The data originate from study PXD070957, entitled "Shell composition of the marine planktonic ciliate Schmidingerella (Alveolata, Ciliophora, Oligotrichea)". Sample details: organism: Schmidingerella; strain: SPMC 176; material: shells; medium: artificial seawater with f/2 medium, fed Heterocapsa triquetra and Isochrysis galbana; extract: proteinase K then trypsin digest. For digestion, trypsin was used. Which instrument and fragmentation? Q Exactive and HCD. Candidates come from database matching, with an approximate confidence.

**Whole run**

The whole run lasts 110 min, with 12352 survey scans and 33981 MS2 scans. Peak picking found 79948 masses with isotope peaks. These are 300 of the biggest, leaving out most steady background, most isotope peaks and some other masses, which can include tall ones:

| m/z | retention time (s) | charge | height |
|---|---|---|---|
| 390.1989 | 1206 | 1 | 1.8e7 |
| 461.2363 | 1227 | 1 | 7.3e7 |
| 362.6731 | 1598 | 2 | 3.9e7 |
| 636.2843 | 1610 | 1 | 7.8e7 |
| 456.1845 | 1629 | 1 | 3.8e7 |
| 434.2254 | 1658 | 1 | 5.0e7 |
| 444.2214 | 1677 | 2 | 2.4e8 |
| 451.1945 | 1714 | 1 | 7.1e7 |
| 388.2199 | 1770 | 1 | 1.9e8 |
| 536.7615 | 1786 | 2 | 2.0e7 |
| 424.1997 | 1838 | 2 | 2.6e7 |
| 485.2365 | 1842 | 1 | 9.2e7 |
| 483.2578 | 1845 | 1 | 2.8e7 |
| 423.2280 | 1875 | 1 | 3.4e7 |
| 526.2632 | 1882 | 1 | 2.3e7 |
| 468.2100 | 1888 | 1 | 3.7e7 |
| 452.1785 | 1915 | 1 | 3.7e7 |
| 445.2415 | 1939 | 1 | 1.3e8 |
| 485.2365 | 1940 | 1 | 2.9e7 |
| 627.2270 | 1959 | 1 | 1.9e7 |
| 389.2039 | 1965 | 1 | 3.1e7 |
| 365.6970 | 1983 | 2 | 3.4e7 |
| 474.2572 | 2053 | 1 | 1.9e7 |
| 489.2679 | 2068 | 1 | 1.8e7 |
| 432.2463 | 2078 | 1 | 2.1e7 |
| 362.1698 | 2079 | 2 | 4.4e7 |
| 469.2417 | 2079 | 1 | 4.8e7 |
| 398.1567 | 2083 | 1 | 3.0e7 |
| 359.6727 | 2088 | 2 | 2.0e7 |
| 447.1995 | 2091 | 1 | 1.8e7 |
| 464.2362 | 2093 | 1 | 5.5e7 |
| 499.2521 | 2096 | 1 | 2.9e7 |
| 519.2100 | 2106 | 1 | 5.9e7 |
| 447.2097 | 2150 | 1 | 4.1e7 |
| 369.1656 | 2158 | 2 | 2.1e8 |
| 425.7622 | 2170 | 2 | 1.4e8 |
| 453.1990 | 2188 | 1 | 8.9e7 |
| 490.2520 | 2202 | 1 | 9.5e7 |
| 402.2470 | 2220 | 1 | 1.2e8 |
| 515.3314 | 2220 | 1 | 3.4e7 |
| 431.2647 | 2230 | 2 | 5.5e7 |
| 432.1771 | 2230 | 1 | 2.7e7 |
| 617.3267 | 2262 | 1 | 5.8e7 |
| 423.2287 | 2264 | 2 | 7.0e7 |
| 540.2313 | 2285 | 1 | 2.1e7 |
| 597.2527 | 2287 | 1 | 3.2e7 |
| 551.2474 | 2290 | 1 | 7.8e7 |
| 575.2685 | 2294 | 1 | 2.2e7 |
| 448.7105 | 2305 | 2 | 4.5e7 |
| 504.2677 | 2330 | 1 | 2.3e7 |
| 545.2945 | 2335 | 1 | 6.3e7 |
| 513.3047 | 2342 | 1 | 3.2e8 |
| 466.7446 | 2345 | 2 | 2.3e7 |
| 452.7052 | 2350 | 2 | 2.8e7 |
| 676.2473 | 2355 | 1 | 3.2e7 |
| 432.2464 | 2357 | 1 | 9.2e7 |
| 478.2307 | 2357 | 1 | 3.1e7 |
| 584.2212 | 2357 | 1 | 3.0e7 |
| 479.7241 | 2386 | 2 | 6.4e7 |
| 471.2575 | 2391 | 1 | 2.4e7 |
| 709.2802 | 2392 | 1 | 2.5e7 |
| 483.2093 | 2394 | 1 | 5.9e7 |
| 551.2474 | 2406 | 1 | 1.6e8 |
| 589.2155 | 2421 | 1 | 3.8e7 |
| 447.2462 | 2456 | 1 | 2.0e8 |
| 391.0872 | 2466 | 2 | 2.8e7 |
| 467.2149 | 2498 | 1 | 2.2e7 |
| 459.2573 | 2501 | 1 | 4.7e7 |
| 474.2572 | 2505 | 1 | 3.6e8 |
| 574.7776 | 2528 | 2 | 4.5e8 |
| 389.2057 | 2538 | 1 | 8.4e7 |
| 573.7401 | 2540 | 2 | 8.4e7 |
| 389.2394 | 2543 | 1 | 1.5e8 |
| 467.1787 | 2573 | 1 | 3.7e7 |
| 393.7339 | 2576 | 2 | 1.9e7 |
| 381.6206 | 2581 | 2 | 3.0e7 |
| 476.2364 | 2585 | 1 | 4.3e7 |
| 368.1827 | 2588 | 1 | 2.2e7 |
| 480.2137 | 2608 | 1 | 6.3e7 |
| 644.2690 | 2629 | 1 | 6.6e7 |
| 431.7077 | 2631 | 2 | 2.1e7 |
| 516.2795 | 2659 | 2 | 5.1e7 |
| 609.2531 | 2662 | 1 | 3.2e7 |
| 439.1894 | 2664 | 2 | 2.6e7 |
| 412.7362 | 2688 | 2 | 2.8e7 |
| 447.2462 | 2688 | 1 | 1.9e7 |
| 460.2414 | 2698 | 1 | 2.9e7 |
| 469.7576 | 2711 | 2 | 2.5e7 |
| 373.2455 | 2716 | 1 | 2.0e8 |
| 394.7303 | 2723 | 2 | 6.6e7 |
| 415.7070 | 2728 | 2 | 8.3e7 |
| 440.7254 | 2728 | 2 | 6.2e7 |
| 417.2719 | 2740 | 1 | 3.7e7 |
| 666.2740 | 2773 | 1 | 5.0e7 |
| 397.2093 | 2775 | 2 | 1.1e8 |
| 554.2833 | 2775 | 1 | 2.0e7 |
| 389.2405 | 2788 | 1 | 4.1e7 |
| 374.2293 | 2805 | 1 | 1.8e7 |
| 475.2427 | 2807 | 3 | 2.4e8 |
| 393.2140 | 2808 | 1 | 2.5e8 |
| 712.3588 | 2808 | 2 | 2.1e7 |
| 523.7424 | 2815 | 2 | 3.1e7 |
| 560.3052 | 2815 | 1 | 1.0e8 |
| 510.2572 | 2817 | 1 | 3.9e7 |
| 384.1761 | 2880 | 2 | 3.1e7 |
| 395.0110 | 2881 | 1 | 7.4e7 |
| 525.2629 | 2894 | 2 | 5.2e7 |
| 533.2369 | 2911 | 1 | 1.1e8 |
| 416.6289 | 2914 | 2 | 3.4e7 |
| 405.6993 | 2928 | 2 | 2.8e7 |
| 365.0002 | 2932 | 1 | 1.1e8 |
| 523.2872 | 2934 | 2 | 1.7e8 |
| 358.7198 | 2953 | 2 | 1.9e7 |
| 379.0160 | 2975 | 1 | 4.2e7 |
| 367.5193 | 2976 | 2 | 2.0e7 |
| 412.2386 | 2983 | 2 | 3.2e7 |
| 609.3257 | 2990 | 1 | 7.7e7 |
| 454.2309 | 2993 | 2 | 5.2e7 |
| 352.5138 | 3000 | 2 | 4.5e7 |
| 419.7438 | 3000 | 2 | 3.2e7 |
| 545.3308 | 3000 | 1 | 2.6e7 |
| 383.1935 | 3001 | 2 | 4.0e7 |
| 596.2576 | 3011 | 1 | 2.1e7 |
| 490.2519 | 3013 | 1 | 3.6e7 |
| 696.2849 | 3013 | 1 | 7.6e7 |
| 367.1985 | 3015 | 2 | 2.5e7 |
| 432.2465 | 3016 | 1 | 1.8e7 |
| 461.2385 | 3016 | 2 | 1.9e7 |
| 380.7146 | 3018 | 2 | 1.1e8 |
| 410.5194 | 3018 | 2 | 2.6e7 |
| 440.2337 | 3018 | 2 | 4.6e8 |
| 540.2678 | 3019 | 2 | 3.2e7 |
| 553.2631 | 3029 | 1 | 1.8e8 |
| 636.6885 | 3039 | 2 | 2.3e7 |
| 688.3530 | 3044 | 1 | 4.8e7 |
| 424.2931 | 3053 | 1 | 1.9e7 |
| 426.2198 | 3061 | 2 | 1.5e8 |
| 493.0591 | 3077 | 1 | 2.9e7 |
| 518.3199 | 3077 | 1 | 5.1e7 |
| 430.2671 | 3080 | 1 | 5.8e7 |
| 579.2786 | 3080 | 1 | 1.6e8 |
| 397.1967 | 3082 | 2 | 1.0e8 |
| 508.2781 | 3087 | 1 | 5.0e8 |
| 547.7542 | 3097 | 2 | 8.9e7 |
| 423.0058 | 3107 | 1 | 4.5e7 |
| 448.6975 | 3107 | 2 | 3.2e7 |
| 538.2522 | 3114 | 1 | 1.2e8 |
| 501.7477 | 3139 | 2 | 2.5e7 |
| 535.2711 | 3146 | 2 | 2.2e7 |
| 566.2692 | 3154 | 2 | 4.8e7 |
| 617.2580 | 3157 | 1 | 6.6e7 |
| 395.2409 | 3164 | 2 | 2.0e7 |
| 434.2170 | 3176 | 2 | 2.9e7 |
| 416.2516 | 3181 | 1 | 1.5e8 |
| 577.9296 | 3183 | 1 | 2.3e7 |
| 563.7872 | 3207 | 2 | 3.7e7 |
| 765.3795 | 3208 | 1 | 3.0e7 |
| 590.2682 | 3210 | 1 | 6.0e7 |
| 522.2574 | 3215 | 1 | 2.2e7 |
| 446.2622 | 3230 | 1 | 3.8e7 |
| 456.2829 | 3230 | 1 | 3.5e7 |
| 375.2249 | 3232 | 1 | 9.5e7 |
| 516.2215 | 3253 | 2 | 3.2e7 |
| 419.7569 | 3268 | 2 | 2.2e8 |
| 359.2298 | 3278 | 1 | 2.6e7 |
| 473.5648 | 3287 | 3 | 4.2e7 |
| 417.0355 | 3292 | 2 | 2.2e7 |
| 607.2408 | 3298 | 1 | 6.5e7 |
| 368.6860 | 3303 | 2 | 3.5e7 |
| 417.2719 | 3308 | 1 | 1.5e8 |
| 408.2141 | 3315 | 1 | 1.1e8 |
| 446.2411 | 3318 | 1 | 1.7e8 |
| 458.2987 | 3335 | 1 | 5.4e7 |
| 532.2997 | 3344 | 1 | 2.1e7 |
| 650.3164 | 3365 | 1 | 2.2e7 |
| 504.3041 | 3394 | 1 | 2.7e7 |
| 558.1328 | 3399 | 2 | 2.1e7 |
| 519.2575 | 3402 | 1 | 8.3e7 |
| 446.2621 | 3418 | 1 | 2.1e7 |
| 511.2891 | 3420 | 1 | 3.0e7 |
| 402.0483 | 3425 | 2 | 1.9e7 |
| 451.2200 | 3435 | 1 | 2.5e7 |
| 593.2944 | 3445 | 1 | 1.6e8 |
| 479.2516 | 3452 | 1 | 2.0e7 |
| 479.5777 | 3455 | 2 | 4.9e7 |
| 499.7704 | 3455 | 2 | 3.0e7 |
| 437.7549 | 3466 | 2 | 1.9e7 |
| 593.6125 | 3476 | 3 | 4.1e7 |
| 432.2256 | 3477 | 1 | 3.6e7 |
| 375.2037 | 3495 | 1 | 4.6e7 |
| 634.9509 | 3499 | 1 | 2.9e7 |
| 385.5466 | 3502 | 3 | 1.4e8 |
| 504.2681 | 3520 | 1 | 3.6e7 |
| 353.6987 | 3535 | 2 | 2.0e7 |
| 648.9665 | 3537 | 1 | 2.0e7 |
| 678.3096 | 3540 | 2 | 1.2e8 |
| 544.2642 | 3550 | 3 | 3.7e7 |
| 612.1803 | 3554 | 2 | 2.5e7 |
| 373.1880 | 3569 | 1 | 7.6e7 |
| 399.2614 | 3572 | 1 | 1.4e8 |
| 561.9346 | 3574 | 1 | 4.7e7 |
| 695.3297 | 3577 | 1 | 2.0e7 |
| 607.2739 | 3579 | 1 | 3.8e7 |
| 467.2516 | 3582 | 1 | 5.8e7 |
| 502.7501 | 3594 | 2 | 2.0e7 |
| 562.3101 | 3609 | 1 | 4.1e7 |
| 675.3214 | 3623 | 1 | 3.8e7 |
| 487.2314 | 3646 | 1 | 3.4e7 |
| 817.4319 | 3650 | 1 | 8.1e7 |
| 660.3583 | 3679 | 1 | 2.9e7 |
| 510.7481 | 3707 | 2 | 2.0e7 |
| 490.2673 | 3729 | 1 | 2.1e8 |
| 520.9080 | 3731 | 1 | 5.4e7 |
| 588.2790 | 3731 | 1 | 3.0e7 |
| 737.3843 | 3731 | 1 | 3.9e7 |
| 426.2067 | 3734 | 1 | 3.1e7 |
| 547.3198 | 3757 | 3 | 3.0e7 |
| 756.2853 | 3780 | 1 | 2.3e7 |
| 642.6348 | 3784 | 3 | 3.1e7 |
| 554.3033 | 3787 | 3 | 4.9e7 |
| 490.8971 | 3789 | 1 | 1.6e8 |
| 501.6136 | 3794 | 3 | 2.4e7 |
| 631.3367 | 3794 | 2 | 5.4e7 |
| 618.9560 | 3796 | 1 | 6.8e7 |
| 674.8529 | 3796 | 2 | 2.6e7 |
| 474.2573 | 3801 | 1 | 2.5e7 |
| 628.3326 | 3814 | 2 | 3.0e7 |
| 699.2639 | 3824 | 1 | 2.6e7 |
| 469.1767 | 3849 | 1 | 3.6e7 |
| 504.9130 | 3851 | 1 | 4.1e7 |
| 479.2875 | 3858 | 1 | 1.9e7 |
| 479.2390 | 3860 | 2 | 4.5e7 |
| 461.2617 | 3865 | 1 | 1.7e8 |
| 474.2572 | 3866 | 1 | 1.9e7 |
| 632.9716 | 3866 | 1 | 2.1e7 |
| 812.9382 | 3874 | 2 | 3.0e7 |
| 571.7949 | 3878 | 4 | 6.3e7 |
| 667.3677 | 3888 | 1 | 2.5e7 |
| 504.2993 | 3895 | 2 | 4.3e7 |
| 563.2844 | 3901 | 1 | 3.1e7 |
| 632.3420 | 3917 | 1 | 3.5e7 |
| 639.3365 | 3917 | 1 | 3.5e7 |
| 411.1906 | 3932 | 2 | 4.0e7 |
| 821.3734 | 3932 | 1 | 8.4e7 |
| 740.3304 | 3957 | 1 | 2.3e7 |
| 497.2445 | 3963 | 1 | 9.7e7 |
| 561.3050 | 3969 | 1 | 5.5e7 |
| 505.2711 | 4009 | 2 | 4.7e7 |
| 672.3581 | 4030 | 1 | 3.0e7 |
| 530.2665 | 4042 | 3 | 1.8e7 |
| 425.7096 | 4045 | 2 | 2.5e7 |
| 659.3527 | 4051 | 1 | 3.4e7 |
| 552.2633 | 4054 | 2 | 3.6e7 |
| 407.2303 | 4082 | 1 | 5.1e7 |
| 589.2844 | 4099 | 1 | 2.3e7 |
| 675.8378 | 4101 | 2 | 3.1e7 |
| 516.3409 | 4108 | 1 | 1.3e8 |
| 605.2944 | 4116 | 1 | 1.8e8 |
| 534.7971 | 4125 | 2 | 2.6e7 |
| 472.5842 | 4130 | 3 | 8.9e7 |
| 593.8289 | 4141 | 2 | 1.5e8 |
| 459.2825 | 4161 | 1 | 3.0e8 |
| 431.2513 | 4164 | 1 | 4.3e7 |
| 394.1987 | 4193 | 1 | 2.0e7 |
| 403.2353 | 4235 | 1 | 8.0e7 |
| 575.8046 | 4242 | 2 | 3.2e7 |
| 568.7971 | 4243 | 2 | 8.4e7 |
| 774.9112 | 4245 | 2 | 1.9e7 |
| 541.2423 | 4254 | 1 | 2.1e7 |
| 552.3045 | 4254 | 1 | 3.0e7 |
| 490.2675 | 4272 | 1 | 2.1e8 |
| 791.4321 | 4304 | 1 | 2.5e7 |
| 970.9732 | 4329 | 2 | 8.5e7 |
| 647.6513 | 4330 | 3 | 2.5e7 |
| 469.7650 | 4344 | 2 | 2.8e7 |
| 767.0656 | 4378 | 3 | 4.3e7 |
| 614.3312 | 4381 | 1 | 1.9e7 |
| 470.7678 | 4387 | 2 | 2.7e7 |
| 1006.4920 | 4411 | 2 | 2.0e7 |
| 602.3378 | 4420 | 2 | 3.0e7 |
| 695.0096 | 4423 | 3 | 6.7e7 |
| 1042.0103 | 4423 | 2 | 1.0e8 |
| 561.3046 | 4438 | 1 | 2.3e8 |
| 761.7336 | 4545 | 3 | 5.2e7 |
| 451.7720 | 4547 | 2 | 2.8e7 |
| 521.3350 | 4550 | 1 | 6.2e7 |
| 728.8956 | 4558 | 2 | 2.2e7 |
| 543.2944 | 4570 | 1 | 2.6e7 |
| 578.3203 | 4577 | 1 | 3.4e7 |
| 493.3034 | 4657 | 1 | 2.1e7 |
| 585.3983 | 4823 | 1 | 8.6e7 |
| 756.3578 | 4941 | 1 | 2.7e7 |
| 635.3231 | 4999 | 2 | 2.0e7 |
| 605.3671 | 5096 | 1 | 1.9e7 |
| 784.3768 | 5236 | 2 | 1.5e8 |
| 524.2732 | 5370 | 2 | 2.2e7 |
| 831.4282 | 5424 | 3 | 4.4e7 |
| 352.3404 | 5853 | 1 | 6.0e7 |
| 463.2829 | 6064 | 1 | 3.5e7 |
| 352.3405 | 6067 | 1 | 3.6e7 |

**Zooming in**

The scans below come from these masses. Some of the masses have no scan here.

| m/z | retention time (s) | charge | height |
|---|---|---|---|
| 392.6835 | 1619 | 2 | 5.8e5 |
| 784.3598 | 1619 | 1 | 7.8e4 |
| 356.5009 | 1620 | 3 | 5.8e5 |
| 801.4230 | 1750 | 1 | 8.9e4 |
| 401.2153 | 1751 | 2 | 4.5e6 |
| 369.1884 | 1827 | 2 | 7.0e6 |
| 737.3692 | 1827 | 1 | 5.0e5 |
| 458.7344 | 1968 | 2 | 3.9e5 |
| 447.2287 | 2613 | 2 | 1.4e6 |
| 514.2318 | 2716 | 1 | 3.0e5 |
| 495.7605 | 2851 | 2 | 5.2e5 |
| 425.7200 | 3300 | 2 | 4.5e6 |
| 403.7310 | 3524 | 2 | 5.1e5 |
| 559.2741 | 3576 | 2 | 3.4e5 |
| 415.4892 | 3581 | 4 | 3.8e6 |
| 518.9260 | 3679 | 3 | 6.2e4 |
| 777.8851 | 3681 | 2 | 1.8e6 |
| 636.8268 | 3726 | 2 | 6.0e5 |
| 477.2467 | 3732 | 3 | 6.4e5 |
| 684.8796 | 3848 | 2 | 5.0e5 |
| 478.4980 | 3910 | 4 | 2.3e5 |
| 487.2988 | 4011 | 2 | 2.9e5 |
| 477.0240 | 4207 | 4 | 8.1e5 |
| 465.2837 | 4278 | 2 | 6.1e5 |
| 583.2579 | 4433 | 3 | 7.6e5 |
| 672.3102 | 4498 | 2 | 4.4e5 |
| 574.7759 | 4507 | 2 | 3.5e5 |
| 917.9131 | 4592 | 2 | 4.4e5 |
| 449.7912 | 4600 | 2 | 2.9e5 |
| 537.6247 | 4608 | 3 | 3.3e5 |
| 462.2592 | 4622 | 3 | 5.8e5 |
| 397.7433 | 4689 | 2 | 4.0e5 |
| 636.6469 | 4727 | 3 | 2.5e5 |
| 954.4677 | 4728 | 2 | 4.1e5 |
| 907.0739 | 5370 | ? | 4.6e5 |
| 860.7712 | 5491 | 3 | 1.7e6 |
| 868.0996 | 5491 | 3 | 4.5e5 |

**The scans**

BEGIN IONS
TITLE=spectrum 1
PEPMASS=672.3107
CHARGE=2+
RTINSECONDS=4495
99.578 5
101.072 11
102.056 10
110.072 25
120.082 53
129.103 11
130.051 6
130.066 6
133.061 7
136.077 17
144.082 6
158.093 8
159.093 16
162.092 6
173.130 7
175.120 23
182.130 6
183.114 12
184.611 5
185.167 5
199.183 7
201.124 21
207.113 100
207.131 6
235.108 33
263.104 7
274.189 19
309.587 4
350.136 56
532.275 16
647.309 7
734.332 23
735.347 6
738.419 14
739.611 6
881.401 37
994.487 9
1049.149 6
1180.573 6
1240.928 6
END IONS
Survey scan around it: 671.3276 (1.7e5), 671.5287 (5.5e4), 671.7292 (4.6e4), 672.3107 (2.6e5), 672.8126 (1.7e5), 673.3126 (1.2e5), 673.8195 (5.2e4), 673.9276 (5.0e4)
Labelled peaks: 175.120: y1+, 274.189: y2+, 532.275: y4+, 734.332: y6+, 881.401: y7+, 994.487: y8+, 235.108: b2+, 350.136: b3+, 158.093: y1-NH3+, 207.113: a2+, 263.104: int FD, 102.056: imm. E, 120.082: imm. F
Putative peptide: SFDIFSDEEVR, 99%

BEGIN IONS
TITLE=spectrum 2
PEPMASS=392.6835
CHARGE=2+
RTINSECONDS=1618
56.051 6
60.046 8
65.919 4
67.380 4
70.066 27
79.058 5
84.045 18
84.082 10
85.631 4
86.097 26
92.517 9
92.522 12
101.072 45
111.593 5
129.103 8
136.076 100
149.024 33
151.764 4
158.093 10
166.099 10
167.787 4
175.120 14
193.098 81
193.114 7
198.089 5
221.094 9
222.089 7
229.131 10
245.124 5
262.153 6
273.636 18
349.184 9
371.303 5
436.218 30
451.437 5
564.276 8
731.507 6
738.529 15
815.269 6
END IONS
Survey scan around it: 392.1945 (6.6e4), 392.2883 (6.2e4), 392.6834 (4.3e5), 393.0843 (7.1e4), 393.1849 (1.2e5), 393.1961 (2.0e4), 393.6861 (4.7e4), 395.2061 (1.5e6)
Labelled peaks: 175.120: y1+, 262.153: y2+, 349.184: y3+, 436.218: y4+, 564.276: y5+, 221.094: b2+, 158.093: y1-NH3+, 245.124: y2-NH3+, 273.636: y5-H2O++, 193.098: a2+, 60.046: imm. S, 84.045: imm. Q-NH3, 101.072: imm. Q, 136.076: imm. Y
Putative peptide: GYQSSSR, 99%

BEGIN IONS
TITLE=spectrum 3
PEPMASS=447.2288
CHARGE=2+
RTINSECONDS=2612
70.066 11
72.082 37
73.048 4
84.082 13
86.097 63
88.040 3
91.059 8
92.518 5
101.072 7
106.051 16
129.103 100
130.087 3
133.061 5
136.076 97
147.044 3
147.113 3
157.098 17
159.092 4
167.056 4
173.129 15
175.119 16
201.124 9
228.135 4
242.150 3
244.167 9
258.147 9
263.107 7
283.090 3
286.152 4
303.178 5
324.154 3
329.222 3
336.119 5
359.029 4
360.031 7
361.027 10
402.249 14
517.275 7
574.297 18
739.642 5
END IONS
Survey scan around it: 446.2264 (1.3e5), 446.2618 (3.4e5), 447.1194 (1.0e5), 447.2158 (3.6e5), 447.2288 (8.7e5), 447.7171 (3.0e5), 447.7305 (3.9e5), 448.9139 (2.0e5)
Labelled peaks: 175.119: y1+, 303.178: y2+, 402.249: y3+, 517.275: y4+, 574.297: y5+, 157.098: b2+, 286.152: y2-NH3+, 129.103: a2+, 228.135: int VQ, 336.119: int YGD, 72.082: imm. V, 88.040: imm. D, 101.072: imm. Q, 136.076: imm. Y
Putative peptide: GVYGDVQR, 99%

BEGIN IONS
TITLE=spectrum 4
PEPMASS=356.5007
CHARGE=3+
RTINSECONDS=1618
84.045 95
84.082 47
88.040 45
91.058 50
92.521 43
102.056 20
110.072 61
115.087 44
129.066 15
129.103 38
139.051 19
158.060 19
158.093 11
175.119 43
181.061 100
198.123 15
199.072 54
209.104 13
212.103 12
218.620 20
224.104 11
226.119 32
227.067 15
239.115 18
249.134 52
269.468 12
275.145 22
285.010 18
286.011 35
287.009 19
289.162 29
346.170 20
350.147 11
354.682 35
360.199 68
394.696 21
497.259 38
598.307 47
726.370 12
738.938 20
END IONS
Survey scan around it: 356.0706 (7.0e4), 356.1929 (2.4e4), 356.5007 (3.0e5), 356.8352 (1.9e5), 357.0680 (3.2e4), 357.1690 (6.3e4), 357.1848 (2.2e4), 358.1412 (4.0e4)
Labelled peaks: 175.119: y1+, 289.162: y2+, 360.199: y3+, 497.259: y4+, 249.134: y4++, 598.307: y5+, 726.370: y6+, 275.145: y7+++, 158.093: y1-NH3+, 354.682: y6-H2O++, 227.067: b2-H2O+, 102.056: a1+, 84.045: imm. E-H2O, 88.040: imm. D, 110.072: imm. H
Putative peptide: EDPQTHANR, 99%

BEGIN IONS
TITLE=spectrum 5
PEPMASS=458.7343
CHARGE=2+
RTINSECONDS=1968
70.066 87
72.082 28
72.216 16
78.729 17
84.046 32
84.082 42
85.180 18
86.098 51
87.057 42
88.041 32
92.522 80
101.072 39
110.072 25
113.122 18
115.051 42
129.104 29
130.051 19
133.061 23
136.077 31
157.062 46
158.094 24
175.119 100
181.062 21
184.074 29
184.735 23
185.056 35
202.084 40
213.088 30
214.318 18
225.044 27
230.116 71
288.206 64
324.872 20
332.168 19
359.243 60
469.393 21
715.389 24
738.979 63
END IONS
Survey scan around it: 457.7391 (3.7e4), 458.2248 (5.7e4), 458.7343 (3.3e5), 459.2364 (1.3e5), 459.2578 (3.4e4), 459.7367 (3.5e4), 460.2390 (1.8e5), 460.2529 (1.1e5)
Labelled peaks: 175.119: y1+, 288.206: y2+, 359.243: y3+, 715.389: y6+, 202.084: b2+, 158.094: y1-NH3+, 184.074: b2-H2O+, 185.056: b2-NH3+, 84.046: imm. Q-NH3, 86.098: imm. L/I, 87.057: imm. N, 101.072: imm. Q
Putative peptide: SNNNQALR, 98%

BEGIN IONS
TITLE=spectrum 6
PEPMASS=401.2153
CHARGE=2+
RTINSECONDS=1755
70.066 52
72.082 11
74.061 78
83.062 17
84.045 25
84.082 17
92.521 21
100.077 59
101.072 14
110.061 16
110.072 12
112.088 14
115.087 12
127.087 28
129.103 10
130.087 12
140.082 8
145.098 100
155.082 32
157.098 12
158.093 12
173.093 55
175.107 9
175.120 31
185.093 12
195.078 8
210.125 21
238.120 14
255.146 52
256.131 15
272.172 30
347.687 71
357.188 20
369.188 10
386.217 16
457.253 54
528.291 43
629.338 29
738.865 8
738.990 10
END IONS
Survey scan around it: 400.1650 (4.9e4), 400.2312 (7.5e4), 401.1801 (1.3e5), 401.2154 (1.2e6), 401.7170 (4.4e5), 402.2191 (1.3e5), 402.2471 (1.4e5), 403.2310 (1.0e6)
Labelled peaks: 175.120: y1+, 272.172: y2+, 386.217: y3+, 457.253: y4+, 528.291: y5+, 629.338: y6+, 173.093: b2+, 158.093: y1-NH3+, 255.146: y2-NH3+, 369.188: y3-NH3+, 357.188: y7-NH3++, 155.082: b2-H2O+, 256.131: b3-H2O+, 145.098: a2+, 70.066: imm. P, 74.061: imm. T, 112.088: imm. R-NH3
Putative peptide: ATTAANPR, 99%

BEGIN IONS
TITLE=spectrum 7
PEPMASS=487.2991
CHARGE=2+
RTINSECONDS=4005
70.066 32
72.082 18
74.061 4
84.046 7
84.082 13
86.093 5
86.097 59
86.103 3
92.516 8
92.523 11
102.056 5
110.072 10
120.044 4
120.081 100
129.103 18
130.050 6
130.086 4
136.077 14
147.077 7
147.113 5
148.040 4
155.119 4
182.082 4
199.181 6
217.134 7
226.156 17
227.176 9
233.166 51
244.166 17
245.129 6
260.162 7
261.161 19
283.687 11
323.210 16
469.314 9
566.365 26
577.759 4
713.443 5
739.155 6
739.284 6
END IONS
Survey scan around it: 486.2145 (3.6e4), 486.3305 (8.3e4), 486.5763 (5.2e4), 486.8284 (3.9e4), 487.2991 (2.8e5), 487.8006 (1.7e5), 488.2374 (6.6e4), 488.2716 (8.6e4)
Labelled peaks: 147.113: y1+, 244.166: y2+, 469.314: y4+, 566.365: y5+, 283.687: y5++, 713.443: y6+, 261.161: b2+, 129.103: y1-H2O+, 130.086: y1-NH3+, 226.156: y2-H2O+, 233.166: a2+, 217.134: int FP-CO, 245.129: int FP, 323.210: int PPK, 70.066: imm. P, 84.082: imm. K-NH3, 86.097: imm. L/I, 120.081: imm. F
Putative peptide: FLFPPKPK, 80%; or FIFPPKPK, 20%

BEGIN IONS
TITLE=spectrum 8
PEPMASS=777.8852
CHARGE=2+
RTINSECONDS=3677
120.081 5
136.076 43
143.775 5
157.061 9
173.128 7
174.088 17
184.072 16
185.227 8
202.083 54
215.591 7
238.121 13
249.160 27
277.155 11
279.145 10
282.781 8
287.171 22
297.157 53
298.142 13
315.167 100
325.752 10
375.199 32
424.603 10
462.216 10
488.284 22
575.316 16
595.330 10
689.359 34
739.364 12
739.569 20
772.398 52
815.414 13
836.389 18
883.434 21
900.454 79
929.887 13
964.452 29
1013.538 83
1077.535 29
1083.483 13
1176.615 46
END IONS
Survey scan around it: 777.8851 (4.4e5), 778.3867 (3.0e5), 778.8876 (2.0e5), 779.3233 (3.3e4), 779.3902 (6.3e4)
Labelled peaks: 375.199: y3+, 488.284: y4+, 575.316: y5+, 689.359: y6+, 836.389: y7+, 964.452: y8+, 1077.535: y9+, 202.083: b2+, 315.167: b3+, 772.398: y7-CH4SO+, 900.454: y8-CH4SO+, 1013.538: y9-CH4SO+, 184.072: b2-H2O+, 297.157: b3-H2O+, 298.142: b3-NH3+, 174.088: a2+, 287.171: a3+, 249.160: int LY-CO, 277.155: int LY, 136.076: imm. Y
Putative peptide: NSLYLQM[Oxidation]NSLRAE, 99%

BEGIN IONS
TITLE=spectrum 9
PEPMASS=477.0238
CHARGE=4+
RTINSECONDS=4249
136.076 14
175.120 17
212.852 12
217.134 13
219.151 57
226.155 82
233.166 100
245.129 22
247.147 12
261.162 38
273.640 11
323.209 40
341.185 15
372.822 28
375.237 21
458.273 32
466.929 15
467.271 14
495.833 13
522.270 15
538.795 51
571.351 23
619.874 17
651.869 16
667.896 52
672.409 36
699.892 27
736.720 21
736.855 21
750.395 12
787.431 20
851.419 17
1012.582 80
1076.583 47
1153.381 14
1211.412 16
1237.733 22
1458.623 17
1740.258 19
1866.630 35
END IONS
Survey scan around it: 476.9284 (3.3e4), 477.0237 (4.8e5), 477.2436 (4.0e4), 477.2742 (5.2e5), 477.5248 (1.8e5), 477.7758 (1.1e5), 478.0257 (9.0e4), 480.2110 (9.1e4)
Labelled peaks: 175.120: y1+, 375.237: y3+, 522.270: y4+, 851.419: y7+, 1076.583: y9+, 538.795: y9++, 699.892: y12++, 466.929: y12+++, 247.147: b2+, 245.129: y2-NH3+, 458.273: y4-CH4SO+, 672.409: y6-CH4SO+, 787.431: y7-CH4SO+, 1012.582: y9-CH4SO+, 1237.733: y11-CH4SO+, 667.896: y12-CH4SO++, 219.151: a2+, 323.209: int PPK, 341.185: int PKD
Putative peptide: VFLFPPKPKDTLM[Oxidation]ISR, 75%; or VFIFPPKPKDTLM[Oxidation]ISR, 15%

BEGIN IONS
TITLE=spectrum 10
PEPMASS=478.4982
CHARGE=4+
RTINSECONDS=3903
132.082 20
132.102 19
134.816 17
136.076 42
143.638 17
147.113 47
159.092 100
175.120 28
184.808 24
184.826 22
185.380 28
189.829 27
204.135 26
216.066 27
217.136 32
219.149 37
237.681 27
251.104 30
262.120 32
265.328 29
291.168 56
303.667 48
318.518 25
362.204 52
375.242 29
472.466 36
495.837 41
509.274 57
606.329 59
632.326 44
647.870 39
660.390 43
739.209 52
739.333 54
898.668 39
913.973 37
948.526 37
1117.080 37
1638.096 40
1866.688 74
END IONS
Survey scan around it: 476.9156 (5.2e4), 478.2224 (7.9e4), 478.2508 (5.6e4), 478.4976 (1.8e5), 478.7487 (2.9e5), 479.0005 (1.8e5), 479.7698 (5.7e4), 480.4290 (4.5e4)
Labelled peaks: 147.113: y1+, 204.135: y2+, 291.168: y3+, 362.204: y4+, 509.274: y5+, 606.329: y6+, 303.667: y6++, 375.242: b3+, 219.149: a2+, 159.092: imm. W
Putative peptide: VFKKAADETWEPFASGK, 90%

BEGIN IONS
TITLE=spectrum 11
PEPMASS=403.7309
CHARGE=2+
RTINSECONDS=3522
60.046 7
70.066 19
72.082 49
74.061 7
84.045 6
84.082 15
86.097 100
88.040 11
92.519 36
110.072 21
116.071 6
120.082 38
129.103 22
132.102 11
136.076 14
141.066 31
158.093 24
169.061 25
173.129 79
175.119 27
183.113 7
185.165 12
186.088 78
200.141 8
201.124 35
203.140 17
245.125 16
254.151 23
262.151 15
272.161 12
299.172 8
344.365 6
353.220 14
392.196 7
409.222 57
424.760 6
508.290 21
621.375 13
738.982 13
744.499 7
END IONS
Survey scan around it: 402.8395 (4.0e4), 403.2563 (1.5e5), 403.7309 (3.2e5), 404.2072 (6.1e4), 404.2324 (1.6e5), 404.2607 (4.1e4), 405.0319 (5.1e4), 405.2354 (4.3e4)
Labelled peaks: 175.119: y1+, 262.151: y2+, 409.222: y3+, 508.290: y4+, 621.375: y5+, 186.088: b2+, 299.172: b3+, 245.125: y2-NH3+, 392.196: y3-NH3+, 169.061: b2-NH3+, 158.093: a2+, 60.046: imm. S, 72.082: imm. V, 86.097: imm. L/I, 120.082: imm. F
Putative peptide: ANLVFSR, 99%

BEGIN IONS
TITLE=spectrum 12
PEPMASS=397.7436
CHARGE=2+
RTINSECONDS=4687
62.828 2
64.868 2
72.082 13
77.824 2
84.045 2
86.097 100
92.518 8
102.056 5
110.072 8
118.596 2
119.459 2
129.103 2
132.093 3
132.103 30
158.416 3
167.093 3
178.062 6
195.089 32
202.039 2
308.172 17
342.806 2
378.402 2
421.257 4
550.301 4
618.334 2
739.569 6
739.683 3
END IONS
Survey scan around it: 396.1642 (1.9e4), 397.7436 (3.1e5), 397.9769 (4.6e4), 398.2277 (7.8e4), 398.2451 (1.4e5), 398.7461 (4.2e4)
Labelled peaks: 132.103: y1+, 195.089: b2+, 308.172: b3+, 421.257: b4+, 550.301: b5+, 167.093: a2+, 84.045: imm. E-H2O, 86.097: imm. L/I, 102.056: imm. E, 110.072: imm. H
Putative peptide: GHILELL, 95%

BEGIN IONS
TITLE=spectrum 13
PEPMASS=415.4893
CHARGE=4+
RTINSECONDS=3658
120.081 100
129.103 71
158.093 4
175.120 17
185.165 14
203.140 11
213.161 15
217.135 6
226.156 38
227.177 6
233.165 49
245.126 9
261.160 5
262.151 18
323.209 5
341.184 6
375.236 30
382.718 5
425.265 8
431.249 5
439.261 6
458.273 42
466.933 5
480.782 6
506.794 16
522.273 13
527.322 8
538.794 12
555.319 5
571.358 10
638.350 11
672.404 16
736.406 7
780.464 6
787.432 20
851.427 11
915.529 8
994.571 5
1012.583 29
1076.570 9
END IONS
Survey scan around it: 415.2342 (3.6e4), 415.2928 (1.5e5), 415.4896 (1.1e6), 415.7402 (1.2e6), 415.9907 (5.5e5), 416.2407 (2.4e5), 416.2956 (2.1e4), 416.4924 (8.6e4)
Labelled peaks: 175.120: y1+, 262.151: y2+, 375.236: y3+, 522.273: y4+, 736.406: y6+, 851.427: y7+, 1076.570: y9+, 538.794: y9++, 466.933: y12+++, 261.160: b2+, 158.093: y1-NH3+, 245.126: y2-NH3+, 458.273: y4-CH4SO+, 571.358: y5-CH4SO+, 672.404: y6-CH4SO+, 787.432: y7-CH4SO+, 915.529: y8-CH4SO+, 1012.583: y9-CH4SO+, 506.794: y9-CH4SO++, 233.165: a2+, 226.156: int PK, 323.209: int PPK, 341.184: int PKD, 555.319: int PKDTL, 120.081: imm. F
Putative peptide: LFPPKPKDTLM[Oxidation]ISR, 80%; or IFPPKPKDTLM[Oxidation]ISR, 20%

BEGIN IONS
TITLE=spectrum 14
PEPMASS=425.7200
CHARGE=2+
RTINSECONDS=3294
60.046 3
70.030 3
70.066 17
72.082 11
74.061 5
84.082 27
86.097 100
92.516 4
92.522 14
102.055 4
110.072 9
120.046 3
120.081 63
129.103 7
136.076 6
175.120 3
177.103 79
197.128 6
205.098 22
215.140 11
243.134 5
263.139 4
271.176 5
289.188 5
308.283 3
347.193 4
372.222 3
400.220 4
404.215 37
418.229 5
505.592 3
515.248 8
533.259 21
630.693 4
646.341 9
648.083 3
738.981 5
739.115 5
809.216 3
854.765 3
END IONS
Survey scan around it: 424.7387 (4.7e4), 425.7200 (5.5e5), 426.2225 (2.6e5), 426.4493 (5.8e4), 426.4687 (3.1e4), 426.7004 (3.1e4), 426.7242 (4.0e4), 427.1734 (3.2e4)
Labelled peaks: 404.215: y3+, 533.259: y4+, 646.341: y5+, 205.098: b2+, 129.103: y1-H2O+, 515.248: y4-H2O+, 177.103: a2+, 215.140: int LE-CO, 243.134: int LE, 84.082: imm. K-NH3, 86.097: imm. L/I, 102.055: imm. E, 120.081: imm. F
Putative peptide: GFLEQEK, 60%; or FGIQEEK, 20%

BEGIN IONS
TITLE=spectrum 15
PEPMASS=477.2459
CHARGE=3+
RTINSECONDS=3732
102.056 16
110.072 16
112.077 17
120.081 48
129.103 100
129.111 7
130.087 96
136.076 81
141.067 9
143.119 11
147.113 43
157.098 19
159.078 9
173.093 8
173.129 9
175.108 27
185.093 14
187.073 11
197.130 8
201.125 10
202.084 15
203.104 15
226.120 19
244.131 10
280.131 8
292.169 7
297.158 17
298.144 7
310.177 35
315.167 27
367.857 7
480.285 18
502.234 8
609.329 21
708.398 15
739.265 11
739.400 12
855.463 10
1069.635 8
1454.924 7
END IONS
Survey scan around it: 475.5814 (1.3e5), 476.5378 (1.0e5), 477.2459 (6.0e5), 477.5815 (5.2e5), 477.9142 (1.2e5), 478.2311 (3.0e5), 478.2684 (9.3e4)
Labelled peaks: 147.113: y1+, 310.177: y2+, 480.285: y4+, 609.329: y5+, 708.398: y6+, 855.463: y7+, 203.104: b2+, 129.103: y1-H2O+, 130.087: y1-NH3+, 292.169: y2-H2O+, 185.093: b2-H2O+, 175.108: a2+, 159.078: int EG-CO, 187.073: int EG, 244.131: int DK, 102.056: imm. E, 120.081: imm. F, 136.076: imm. Y
Putative peptide: TTEDKFVEGLYK, 99%

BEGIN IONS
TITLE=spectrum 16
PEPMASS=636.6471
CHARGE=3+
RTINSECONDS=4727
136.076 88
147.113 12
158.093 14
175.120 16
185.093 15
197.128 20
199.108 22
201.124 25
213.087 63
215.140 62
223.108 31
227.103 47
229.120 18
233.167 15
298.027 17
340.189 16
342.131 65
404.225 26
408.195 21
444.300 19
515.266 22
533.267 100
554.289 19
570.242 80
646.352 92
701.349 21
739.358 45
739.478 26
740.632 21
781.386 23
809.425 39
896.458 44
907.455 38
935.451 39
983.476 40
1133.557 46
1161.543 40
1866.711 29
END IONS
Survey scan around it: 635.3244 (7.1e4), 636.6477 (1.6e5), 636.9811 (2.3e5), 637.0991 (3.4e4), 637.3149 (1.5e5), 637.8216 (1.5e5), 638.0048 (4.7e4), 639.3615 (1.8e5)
Labelled peaks: 175.120: y1+, 404.225: y3+, 533.267: y4+, 646.352: y5+, 809.425: y6+, 896.458: y7+, 983.476: y8+, 340.189: b3+, 158.093: y1-NH3+, 515.266: y4-H2O+, 907.455: b8-H2O+, 215.140: a2+, 185.093: int PD-CO, 201.124: int IS, 213.087: int PD, 229.120: int ID, 342.131: int PDE, 570.242: int PDEID, 136.076: imm. Y
Putative peptide: ELPDEIDISSYIEQTR, 99%

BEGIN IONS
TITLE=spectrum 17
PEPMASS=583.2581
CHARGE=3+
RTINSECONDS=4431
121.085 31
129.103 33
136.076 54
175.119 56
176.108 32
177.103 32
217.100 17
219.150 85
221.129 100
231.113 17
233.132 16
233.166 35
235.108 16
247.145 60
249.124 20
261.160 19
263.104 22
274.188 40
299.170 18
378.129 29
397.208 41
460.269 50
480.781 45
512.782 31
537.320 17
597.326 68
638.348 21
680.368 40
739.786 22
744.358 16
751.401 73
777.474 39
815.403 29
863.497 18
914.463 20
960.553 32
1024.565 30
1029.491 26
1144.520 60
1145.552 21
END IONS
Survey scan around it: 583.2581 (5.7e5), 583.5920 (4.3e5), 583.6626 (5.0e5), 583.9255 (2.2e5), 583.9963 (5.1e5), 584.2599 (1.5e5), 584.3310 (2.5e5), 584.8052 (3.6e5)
Labelled peaks: 175.119: y1+, 274.188: y2+, 460.269: y3+, 597.326: y4+, 299.170: y4++, 744.358: y5+, 815.403: y6+, 680.368: y5-CH4SO+, 751.401: y6-CH4SO+, 914.463: y7-CH4SO+, 1029.491: y8-CH4SO+, 1144.520: y9-CH4SO+, 378.129: int FDD, 136.076: imm. Y
Putative peptide: SGFTFDDYAM[Oxidation]HWVR, 90%

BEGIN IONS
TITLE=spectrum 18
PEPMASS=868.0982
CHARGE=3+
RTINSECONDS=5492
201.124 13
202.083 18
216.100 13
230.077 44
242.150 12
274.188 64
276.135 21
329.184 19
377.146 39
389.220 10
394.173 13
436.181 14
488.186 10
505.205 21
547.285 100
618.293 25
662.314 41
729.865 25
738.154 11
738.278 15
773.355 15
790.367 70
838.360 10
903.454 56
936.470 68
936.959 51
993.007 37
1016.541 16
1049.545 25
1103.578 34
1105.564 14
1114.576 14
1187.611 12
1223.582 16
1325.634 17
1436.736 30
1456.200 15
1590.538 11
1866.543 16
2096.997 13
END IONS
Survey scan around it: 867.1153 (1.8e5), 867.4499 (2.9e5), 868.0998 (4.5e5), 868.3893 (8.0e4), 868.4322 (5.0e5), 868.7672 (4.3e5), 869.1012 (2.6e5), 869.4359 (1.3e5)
Labelled peaks: 274.188: y2+, 547.285: y5+, 662.314: y6+, 790.367: y7+, 903.454: y8+, 1016.541: y9+, 1103.578: y10+, 1436.736: y13+, 936.470: y17++, 993.007: y18++, 1049.545: y19++, 230.077: b2+, 377.146: b3+, 505.205: b4+, 618.293: b5+, 1223.582: b11+, 773.355: y7-NH3+, 488.186: b4-NH3+, 202.083: a2+, 201.124: int LS, 242.150: int QL, 276.135: int FQ, 389.220: int FQL, 436.181: int GIQD[Cation:Na]
Putative peptide: NDFQLIGIQDGYLSLLQDSGEVR with a sodium ion in place of a proton (+21.982 Da); the site is not settled, 90%

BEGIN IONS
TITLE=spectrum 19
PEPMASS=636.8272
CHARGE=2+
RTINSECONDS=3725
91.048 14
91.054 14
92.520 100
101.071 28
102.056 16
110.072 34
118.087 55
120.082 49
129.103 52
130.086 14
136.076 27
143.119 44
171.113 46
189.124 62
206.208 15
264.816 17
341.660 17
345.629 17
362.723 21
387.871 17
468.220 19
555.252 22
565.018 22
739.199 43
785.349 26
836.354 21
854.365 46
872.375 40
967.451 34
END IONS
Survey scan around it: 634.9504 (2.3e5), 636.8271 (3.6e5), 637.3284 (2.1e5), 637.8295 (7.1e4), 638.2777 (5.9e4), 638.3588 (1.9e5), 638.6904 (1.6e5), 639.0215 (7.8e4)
Labelled peaks: 118.087: y1+, 189.124: y2+, 468.220: b5+, 555.252: b6+, 785.349: b8+, 872.375: b9+, 171.113: y2-H2O+, 854.365: b9-H2O+, 967.451: b10-H2O+, 102.056: imm. E, 110.072: imm. H
Putative peptide: SGVSHSETSLVAV, 99%

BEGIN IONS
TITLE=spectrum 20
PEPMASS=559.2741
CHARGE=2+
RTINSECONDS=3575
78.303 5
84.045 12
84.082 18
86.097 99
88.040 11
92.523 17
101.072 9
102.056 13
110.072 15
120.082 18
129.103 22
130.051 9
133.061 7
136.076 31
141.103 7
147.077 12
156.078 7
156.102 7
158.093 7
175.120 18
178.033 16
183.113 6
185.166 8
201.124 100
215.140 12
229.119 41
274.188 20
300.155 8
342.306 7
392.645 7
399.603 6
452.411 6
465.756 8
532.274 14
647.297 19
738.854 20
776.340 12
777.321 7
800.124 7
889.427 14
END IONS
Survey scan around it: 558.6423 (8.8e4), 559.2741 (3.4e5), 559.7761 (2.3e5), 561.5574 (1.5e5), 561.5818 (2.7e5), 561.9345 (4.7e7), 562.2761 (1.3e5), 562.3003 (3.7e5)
Labelled peaks: 175.120: y1+, 274.188: y2+, 532.274: y4+, 647.297: y5+, 776.340: y6+, 889.427: y7+, 229.119: b2+, 158.093: y1-NH3+, 88.040: a1+, 201.124: a2+, 84.045: imm. E-H2O, 86.097: imm. L/I, 102.056: imm. E
Putative peptide: DILEDEEVR, 99%

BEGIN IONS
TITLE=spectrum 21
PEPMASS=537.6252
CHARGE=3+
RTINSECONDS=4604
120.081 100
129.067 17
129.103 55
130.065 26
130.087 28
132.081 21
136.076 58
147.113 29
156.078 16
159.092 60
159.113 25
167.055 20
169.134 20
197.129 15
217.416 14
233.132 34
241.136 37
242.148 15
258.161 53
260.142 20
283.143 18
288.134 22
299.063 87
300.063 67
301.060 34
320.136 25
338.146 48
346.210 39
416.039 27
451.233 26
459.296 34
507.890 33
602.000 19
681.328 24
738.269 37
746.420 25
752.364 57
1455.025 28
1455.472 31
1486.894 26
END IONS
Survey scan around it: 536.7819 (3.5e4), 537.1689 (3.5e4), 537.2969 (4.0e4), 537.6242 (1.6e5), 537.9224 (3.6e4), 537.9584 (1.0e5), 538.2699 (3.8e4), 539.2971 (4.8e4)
Labelled peaks: 147.113: y1+, 346.210: y3+, 459.296: y4+, 746.420: y6+, 338.146: b3+, 451.233: b4+, 681.328: b6+, 752.364: b7+, 129.103: y1-H2O+, 130.087: y1-NH3+, 320.136: b3-H2O+, 159.092: imm. W
Putative peptide: EAHITEALTWLAQK, 99%

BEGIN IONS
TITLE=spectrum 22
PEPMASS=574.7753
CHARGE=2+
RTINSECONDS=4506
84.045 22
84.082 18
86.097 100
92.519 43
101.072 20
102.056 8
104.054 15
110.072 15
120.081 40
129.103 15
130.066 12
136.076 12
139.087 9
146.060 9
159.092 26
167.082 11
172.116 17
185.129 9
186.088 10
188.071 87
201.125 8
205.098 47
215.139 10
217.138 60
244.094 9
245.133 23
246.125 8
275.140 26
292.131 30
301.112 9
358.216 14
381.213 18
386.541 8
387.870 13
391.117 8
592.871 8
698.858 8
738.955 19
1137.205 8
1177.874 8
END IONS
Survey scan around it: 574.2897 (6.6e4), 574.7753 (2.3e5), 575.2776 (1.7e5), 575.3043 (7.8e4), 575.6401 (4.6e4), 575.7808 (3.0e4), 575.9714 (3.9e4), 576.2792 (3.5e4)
Labelled peaks: 205.098: y1+, 292.131: y2+, 245.133: b2+, 358.216: b3+, 217.138: a2+, 301.112: int DQG, 84.045: imm. Q-NH3, 86.097: imm. L/I, 101.072: imm. Q, 104.054: imm. M, 159.092: imm. W
Putative peptide: MLLADQGQSW, 65%

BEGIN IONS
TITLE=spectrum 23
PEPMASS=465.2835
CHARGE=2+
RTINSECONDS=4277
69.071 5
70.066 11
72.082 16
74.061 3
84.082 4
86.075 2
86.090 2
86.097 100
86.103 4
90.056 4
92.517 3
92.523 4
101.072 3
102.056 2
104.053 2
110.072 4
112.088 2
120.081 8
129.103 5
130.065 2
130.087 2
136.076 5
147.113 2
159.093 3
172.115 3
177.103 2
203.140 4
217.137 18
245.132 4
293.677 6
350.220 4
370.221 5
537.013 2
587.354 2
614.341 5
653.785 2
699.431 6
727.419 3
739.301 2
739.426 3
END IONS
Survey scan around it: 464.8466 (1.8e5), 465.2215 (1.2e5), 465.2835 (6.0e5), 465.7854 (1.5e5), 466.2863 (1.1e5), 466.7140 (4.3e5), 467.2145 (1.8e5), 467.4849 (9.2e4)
Labelled peaks: 90.056: y1+, 203.140: y2+, 370.221: b3+, 614.341: b5+, 727.419: b6+, 699.431: y6-NH3+, 350.220: y6-NH3++, 245.132: int PF, 70.066: imm. P, 72.082: imm. V, 86.097: imm. L/I, 112.088: imm. R-NH3, 120.081: imm. F
Putative peptide: VNRPFLIA, 85%

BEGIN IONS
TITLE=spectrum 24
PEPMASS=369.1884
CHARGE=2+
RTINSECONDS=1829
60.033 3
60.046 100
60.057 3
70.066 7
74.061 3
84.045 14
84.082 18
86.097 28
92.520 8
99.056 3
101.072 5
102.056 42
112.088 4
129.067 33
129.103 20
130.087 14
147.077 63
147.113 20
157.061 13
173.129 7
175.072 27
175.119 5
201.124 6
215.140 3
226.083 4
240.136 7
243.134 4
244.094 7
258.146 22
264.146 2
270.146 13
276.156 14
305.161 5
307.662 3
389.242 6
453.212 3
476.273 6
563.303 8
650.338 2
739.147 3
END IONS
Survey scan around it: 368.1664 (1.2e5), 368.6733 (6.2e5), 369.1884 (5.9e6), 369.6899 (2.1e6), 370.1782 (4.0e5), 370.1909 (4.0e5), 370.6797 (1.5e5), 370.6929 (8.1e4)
Labelled peaks: 147.113: y1+, 276.156: y2+, 389.242: y3+, 476.273: y4+, 563.303: y5+, 650.338: y6+, 175.072: b2+, 129.103: y1-H2O+, 130.087: y1-NH3+, 258.146: y2-H2O+, 157.061: b2-H2O+, 244.094: b3-H2O+, 60.046: a1+, 147.077: a2+, 173.129: int SL-CO, 201.124: int SL, 215.140: int LE-CO, 243.134: int LE, 84.045: imm. E-H2O, 84.082: imm. K-NH3, 86.097: imm. L/I, 102.056: imm. E
Putative peptide: SSSSLEK, 99%

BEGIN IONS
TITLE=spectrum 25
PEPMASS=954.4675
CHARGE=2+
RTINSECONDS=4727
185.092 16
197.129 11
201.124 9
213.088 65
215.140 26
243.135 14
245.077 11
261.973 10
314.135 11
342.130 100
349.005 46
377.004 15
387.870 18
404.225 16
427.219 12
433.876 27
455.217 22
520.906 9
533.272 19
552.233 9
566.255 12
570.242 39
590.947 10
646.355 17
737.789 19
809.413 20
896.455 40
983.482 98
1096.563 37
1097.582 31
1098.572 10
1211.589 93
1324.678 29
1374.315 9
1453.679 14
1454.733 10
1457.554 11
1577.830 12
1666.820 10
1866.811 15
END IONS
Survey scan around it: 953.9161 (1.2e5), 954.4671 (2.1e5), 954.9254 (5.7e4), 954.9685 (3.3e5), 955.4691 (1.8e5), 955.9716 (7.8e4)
Same neutral mass as scan 16, at another charge and at about the same time. The peaks in common include scan 16's y3+, y4+, y5+, y6+, y7+ and y8+.
Labelled peaks: 404.225: y3+, 533.272: y4+, 646.355: y5+, 809.413: y6+, 896.455: y7+, 983.482: y8+, 1096.563: y9+, 1211.589: y10+, 1324.678: y11+, 243.135: b2+, 455.217: b4+, 566.255: b5-H2O+, 215.140: a2+, 427.219: a4+, 185.092: int PD-CO, 201.124: int IS, 213.088: int PD, 245.077: int DE, 342.130: int PDE, 570.242: int PDEID
Putative peptide: ELPDEIDISSYIEQTR, 99%

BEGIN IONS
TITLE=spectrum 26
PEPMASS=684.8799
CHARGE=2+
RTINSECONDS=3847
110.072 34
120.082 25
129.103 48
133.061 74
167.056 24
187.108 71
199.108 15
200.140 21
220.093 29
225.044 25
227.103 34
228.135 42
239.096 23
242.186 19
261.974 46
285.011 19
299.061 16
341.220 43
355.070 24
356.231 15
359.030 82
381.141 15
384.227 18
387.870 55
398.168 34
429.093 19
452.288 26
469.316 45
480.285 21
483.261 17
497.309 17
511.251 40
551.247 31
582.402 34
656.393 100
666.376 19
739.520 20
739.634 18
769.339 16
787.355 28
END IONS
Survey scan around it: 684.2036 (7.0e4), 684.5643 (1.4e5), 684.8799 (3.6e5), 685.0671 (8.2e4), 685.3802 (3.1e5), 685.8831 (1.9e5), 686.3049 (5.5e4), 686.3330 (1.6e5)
Labelled peaks: 133.061: y1+, 220.093: y2+, 787.355: y8+, 242.186: b2+, 356.231: b3+, 469.316: b4+, 582.402: b5+, 452.288: b4-NH3+, 341.220: int NLI, 398.168: int PEGN, 511.251: int PEGNI
Putative peptide: IKNLIPEGNIGSN, 99%

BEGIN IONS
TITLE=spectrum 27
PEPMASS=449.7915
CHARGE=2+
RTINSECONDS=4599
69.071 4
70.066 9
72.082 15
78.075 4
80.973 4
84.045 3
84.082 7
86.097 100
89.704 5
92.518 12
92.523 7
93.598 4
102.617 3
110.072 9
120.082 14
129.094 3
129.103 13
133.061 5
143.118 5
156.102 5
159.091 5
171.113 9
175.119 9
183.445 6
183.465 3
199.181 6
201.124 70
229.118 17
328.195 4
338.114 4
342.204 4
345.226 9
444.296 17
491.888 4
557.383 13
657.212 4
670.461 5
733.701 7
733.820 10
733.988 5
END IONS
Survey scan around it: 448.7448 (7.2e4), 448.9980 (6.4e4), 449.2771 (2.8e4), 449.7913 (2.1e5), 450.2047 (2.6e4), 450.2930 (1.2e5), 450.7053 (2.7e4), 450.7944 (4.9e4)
Labelled peaks: 175.119: y1+, 345.226: y3+, 444.296: y4+, 557.383: y5+, 670.461: y6+, 229.118: b2+, 342.204: b3+, 328.195: y3-NH3+, 201.124: a2+, 143.118: int GL-CO, 171.113: int GL, 72.082: imm. V, 86.097: imm. L/I
Putative peptide: DIILVGLR, 99%

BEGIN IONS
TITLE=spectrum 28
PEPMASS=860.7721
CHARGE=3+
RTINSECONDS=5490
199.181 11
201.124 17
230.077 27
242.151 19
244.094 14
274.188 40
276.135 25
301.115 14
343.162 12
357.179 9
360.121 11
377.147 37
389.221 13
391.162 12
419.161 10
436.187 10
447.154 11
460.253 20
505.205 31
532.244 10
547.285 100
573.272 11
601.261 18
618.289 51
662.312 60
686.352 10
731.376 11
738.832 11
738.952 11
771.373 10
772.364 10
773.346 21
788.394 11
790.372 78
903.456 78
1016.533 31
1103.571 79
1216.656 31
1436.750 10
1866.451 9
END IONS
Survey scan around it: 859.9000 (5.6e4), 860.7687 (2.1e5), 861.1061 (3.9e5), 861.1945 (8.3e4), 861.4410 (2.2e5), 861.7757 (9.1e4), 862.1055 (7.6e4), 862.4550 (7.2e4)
Relative to scan 18, the neutral mass is about 21.98 Da lighter. Shared peaks include that scan's y2+, y5+, y6+, y7+, y8+, y9+, y10+ and y13+.
Labelled peaks: 274.188: y2+, 460.253: y4+, 547.285: y5+, 662.312: y6+, 790.372: y7+, 903.456: y8+, 1016.533: y9+, 1103.571: y10+, 1216.656: y11+, 1436.750: y13+, 230.077: b2+, 377.147: b3+, 505.205: b4+, 618.289: b5+, 731.376: b6+, 788.394: b7+, 772.364: y7-H2O+, 773.346: y7-NH3+, 360.121: b3-NH3+, 601.261: b5-NH3+, 771.373: b7-NH3+, 201.124: int LS, 242.151: int QL, 244.094: int QD, 276.135: int FQ, 301.115: int QDG, 357.179: int IQD, 389.221: int FQL, 391.162: int DFQ
Putative peptide: NDFQLIGIQDGYLSLLQDSGEVR, 99%

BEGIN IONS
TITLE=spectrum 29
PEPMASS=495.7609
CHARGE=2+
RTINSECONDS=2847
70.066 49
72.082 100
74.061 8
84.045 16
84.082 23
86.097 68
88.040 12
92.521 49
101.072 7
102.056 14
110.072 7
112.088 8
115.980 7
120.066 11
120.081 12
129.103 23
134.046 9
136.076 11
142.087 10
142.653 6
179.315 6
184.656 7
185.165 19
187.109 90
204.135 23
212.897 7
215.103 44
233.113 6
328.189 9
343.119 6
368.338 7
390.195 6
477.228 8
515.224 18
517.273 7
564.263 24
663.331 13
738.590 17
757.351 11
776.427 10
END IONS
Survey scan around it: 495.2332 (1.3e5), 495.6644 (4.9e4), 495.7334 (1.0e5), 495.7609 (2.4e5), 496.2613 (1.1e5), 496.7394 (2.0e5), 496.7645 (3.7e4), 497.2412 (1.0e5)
Labelled peaks: 204.135: y2+, 390.195: y4+, 477.228: y5+, 564.263: y6+, 663.331: y7+, 776.427: y8+, 215.103: b2+, 328.189: b3+, 129.103: y1-H2O+, 88.040: a1+, 187.109: a2+, 72.082: imm. V, 84.045: imm. E-H2O, 84.082: imm. K-NH3, 86.097: imm. L/I, 102.056: imm. E
Putative peptide: DVLVSSGEGK, 99%

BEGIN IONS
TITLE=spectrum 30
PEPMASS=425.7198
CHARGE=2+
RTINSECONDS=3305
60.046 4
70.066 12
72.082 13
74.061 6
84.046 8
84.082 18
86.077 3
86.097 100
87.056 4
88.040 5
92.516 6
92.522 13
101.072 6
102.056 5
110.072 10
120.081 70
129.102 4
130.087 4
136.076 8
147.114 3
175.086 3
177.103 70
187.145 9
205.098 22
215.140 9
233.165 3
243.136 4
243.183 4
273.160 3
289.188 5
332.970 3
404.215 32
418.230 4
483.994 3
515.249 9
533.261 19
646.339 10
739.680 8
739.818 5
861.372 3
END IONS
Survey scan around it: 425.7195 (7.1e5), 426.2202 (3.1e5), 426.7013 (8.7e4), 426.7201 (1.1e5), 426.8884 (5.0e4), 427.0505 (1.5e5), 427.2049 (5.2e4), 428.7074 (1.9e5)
Labelled peaks: 147.114: y1+, 404.215: y3+, 533.261: y4+, 646.339: y5+, 205.098: b2+, 129.102: y1-H2O+, 130.087: y1-NH3+, 515.249: y4-H2O+, 177.103: a2+, 215.140: int LE-CO, 243.136: int LE, 84.046: imm. E-H2O, 84.082: imm. K-NH3, 86.097: imm. L/I, 101.072: imm. Q, 102.056: imm. E, 120.081: imm. F
Putative peptide: GFLEQEK, 85%; or FGIQEEK, 10%

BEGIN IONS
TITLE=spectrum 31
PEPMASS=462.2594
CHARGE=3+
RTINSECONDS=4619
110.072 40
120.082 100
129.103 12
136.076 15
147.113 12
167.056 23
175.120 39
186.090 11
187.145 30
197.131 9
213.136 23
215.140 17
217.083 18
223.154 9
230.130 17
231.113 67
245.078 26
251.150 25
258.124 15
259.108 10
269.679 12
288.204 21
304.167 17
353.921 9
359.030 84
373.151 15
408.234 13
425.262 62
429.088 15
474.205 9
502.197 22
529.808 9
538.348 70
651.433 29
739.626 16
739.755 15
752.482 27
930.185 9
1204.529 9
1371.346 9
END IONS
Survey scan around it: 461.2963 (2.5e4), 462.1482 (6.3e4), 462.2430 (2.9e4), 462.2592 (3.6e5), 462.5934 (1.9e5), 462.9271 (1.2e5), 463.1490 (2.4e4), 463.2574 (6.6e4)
Labelled peaks: 175.120: y1+, 288.204: y2+, 425.262: y3+, 213.136: y3++, 538.348: y4+, 269.679: y4++, 651.433: y5+, 752.482: y6+, 408.234: y3-NH3+, 258.124: b2-H2O+, 259.108: b2-NH3+, 373.151: b3-H2O+, 502.197: b4-H2O+, 187.145: int LT-CO, 197.131: int LT-H2O, 215.140: int LT, 217.083: int DE-CO, 223.154: int LH-CO, 245.078: int DE, 251.150: int LH, 110.072: imm. H, 120.082: imm. F
Putative peptide: QFDELTLLHLR, 99%

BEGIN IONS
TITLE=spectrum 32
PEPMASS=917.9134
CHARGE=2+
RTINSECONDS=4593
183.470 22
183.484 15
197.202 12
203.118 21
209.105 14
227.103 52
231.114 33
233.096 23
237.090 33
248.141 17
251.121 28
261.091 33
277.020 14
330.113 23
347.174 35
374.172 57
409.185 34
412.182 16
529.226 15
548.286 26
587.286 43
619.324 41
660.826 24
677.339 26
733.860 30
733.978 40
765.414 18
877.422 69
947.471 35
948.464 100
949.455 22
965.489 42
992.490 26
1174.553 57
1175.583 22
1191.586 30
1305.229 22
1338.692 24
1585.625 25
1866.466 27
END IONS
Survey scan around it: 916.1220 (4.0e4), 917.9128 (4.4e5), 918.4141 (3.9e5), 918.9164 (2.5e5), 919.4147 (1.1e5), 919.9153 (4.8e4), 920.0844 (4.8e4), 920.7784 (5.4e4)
Labelled peaks: 237.090: y2+, 347.174: b3+, 765.414: b7+, 965.489: b9+, 1191.586: b11+, 677.339: b6-NH3+, 877.422: b8-NH3+, 947.471: b9-H2O+, 948.464: b9-NH3+, 1174.553: b11-NH3+, 587.286: b11-H2O++, 660.826: b12-H2O++, 248.141: a2+, 209.105: int HA, 227.103: int PE, 233.096: int ME-CO, 261.091: int ME, 374.172: int PEF, 409.185: int HAEA, 548.286: int PIHAE, 619.324: int PIHAEA
Putative peptide: QFAPIHAEAPEFMEMS, 90%

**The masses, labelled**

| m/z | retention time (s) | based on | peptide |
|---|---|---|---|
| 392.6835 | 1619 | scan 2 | GYQSSSR |
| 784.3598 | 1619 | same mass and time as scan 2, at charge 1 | GYQSSSR |
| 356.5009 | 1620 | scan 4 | EDPQTHANR |
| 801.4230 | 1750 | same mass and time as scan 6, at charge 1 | ATTAANPR |
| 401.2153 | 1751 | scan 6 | ATTAANPR |
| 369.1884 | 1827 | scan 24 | SSSSLEK |
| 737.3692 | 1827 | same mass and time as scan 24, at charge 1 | SSSSLEK |
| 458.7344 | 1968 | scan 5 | SNNNQALR |
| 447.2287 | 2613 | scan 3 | GVYGDVQR |
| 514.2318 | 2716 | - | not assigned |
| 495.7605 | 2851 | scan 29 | DVLVSSGEGK |
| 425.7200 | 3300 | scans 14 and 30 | GFLEQEK |
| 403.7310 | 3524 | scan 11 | ANLVFSR |
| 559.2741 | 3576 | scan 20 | DILEDEEVR |
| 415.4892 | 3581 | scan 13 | LFPPKPKDTLM[Oxidation]ISR (I or L uncertain) |
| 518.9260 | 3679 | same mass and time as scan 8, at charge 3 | NSLYLQM[Oxidation]NSLRAE |
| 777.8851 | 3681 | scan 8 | NSLYLQM[Oxidation]NSLRAE |
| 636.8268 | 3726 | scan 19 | SGVSHSETSLVAV |
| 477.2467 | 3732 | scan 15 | TTEDKFVEGLYK |
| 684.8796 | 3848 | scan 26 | IKNLIPEGNIGSN |
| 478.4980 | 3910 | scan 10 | VFKKAADETWEPFASGK |
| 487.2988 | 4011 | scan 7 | FLFPPKPK (I or L uncertain) |
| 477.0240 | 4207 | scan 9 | VFLFPPKPKDTLM[Oxidation]ISR (I or L uncertain) |
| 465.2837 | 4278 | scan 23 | VNRPFLIA |
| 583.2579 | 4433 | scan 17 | SGFTFDDYAM[Oxidation]HWVR |
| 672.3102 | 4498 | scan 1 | SFDIFSDEEVR |
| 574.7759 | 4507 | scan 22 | MLLADQGQSW (uncertain) |
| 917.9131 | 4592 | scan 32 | QFAPIHAEAPEFMEMS |
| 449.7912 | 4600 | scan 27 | DIILVGLR |
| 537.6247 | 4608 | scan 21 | EAHITEALTWLAQK |
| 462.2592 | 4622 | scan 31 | QFDELTLLHLR |
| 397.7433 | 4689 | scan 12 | GHILELL |
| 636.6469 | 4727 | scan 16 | ELPDEIDISSYIEQTR |
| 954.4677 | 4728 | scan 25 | ELPDEIDISSYIEQTR |
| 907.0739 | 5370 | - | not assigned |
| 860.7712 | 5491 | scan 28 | NDFQLIGIQDGYLSLLQDSGEVR |
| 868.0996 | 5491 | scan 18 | NDFQLIGIQDGYLSLLQDSGEVR with a sodium ion in place of a proton (+21.982 Da); the site is not settled |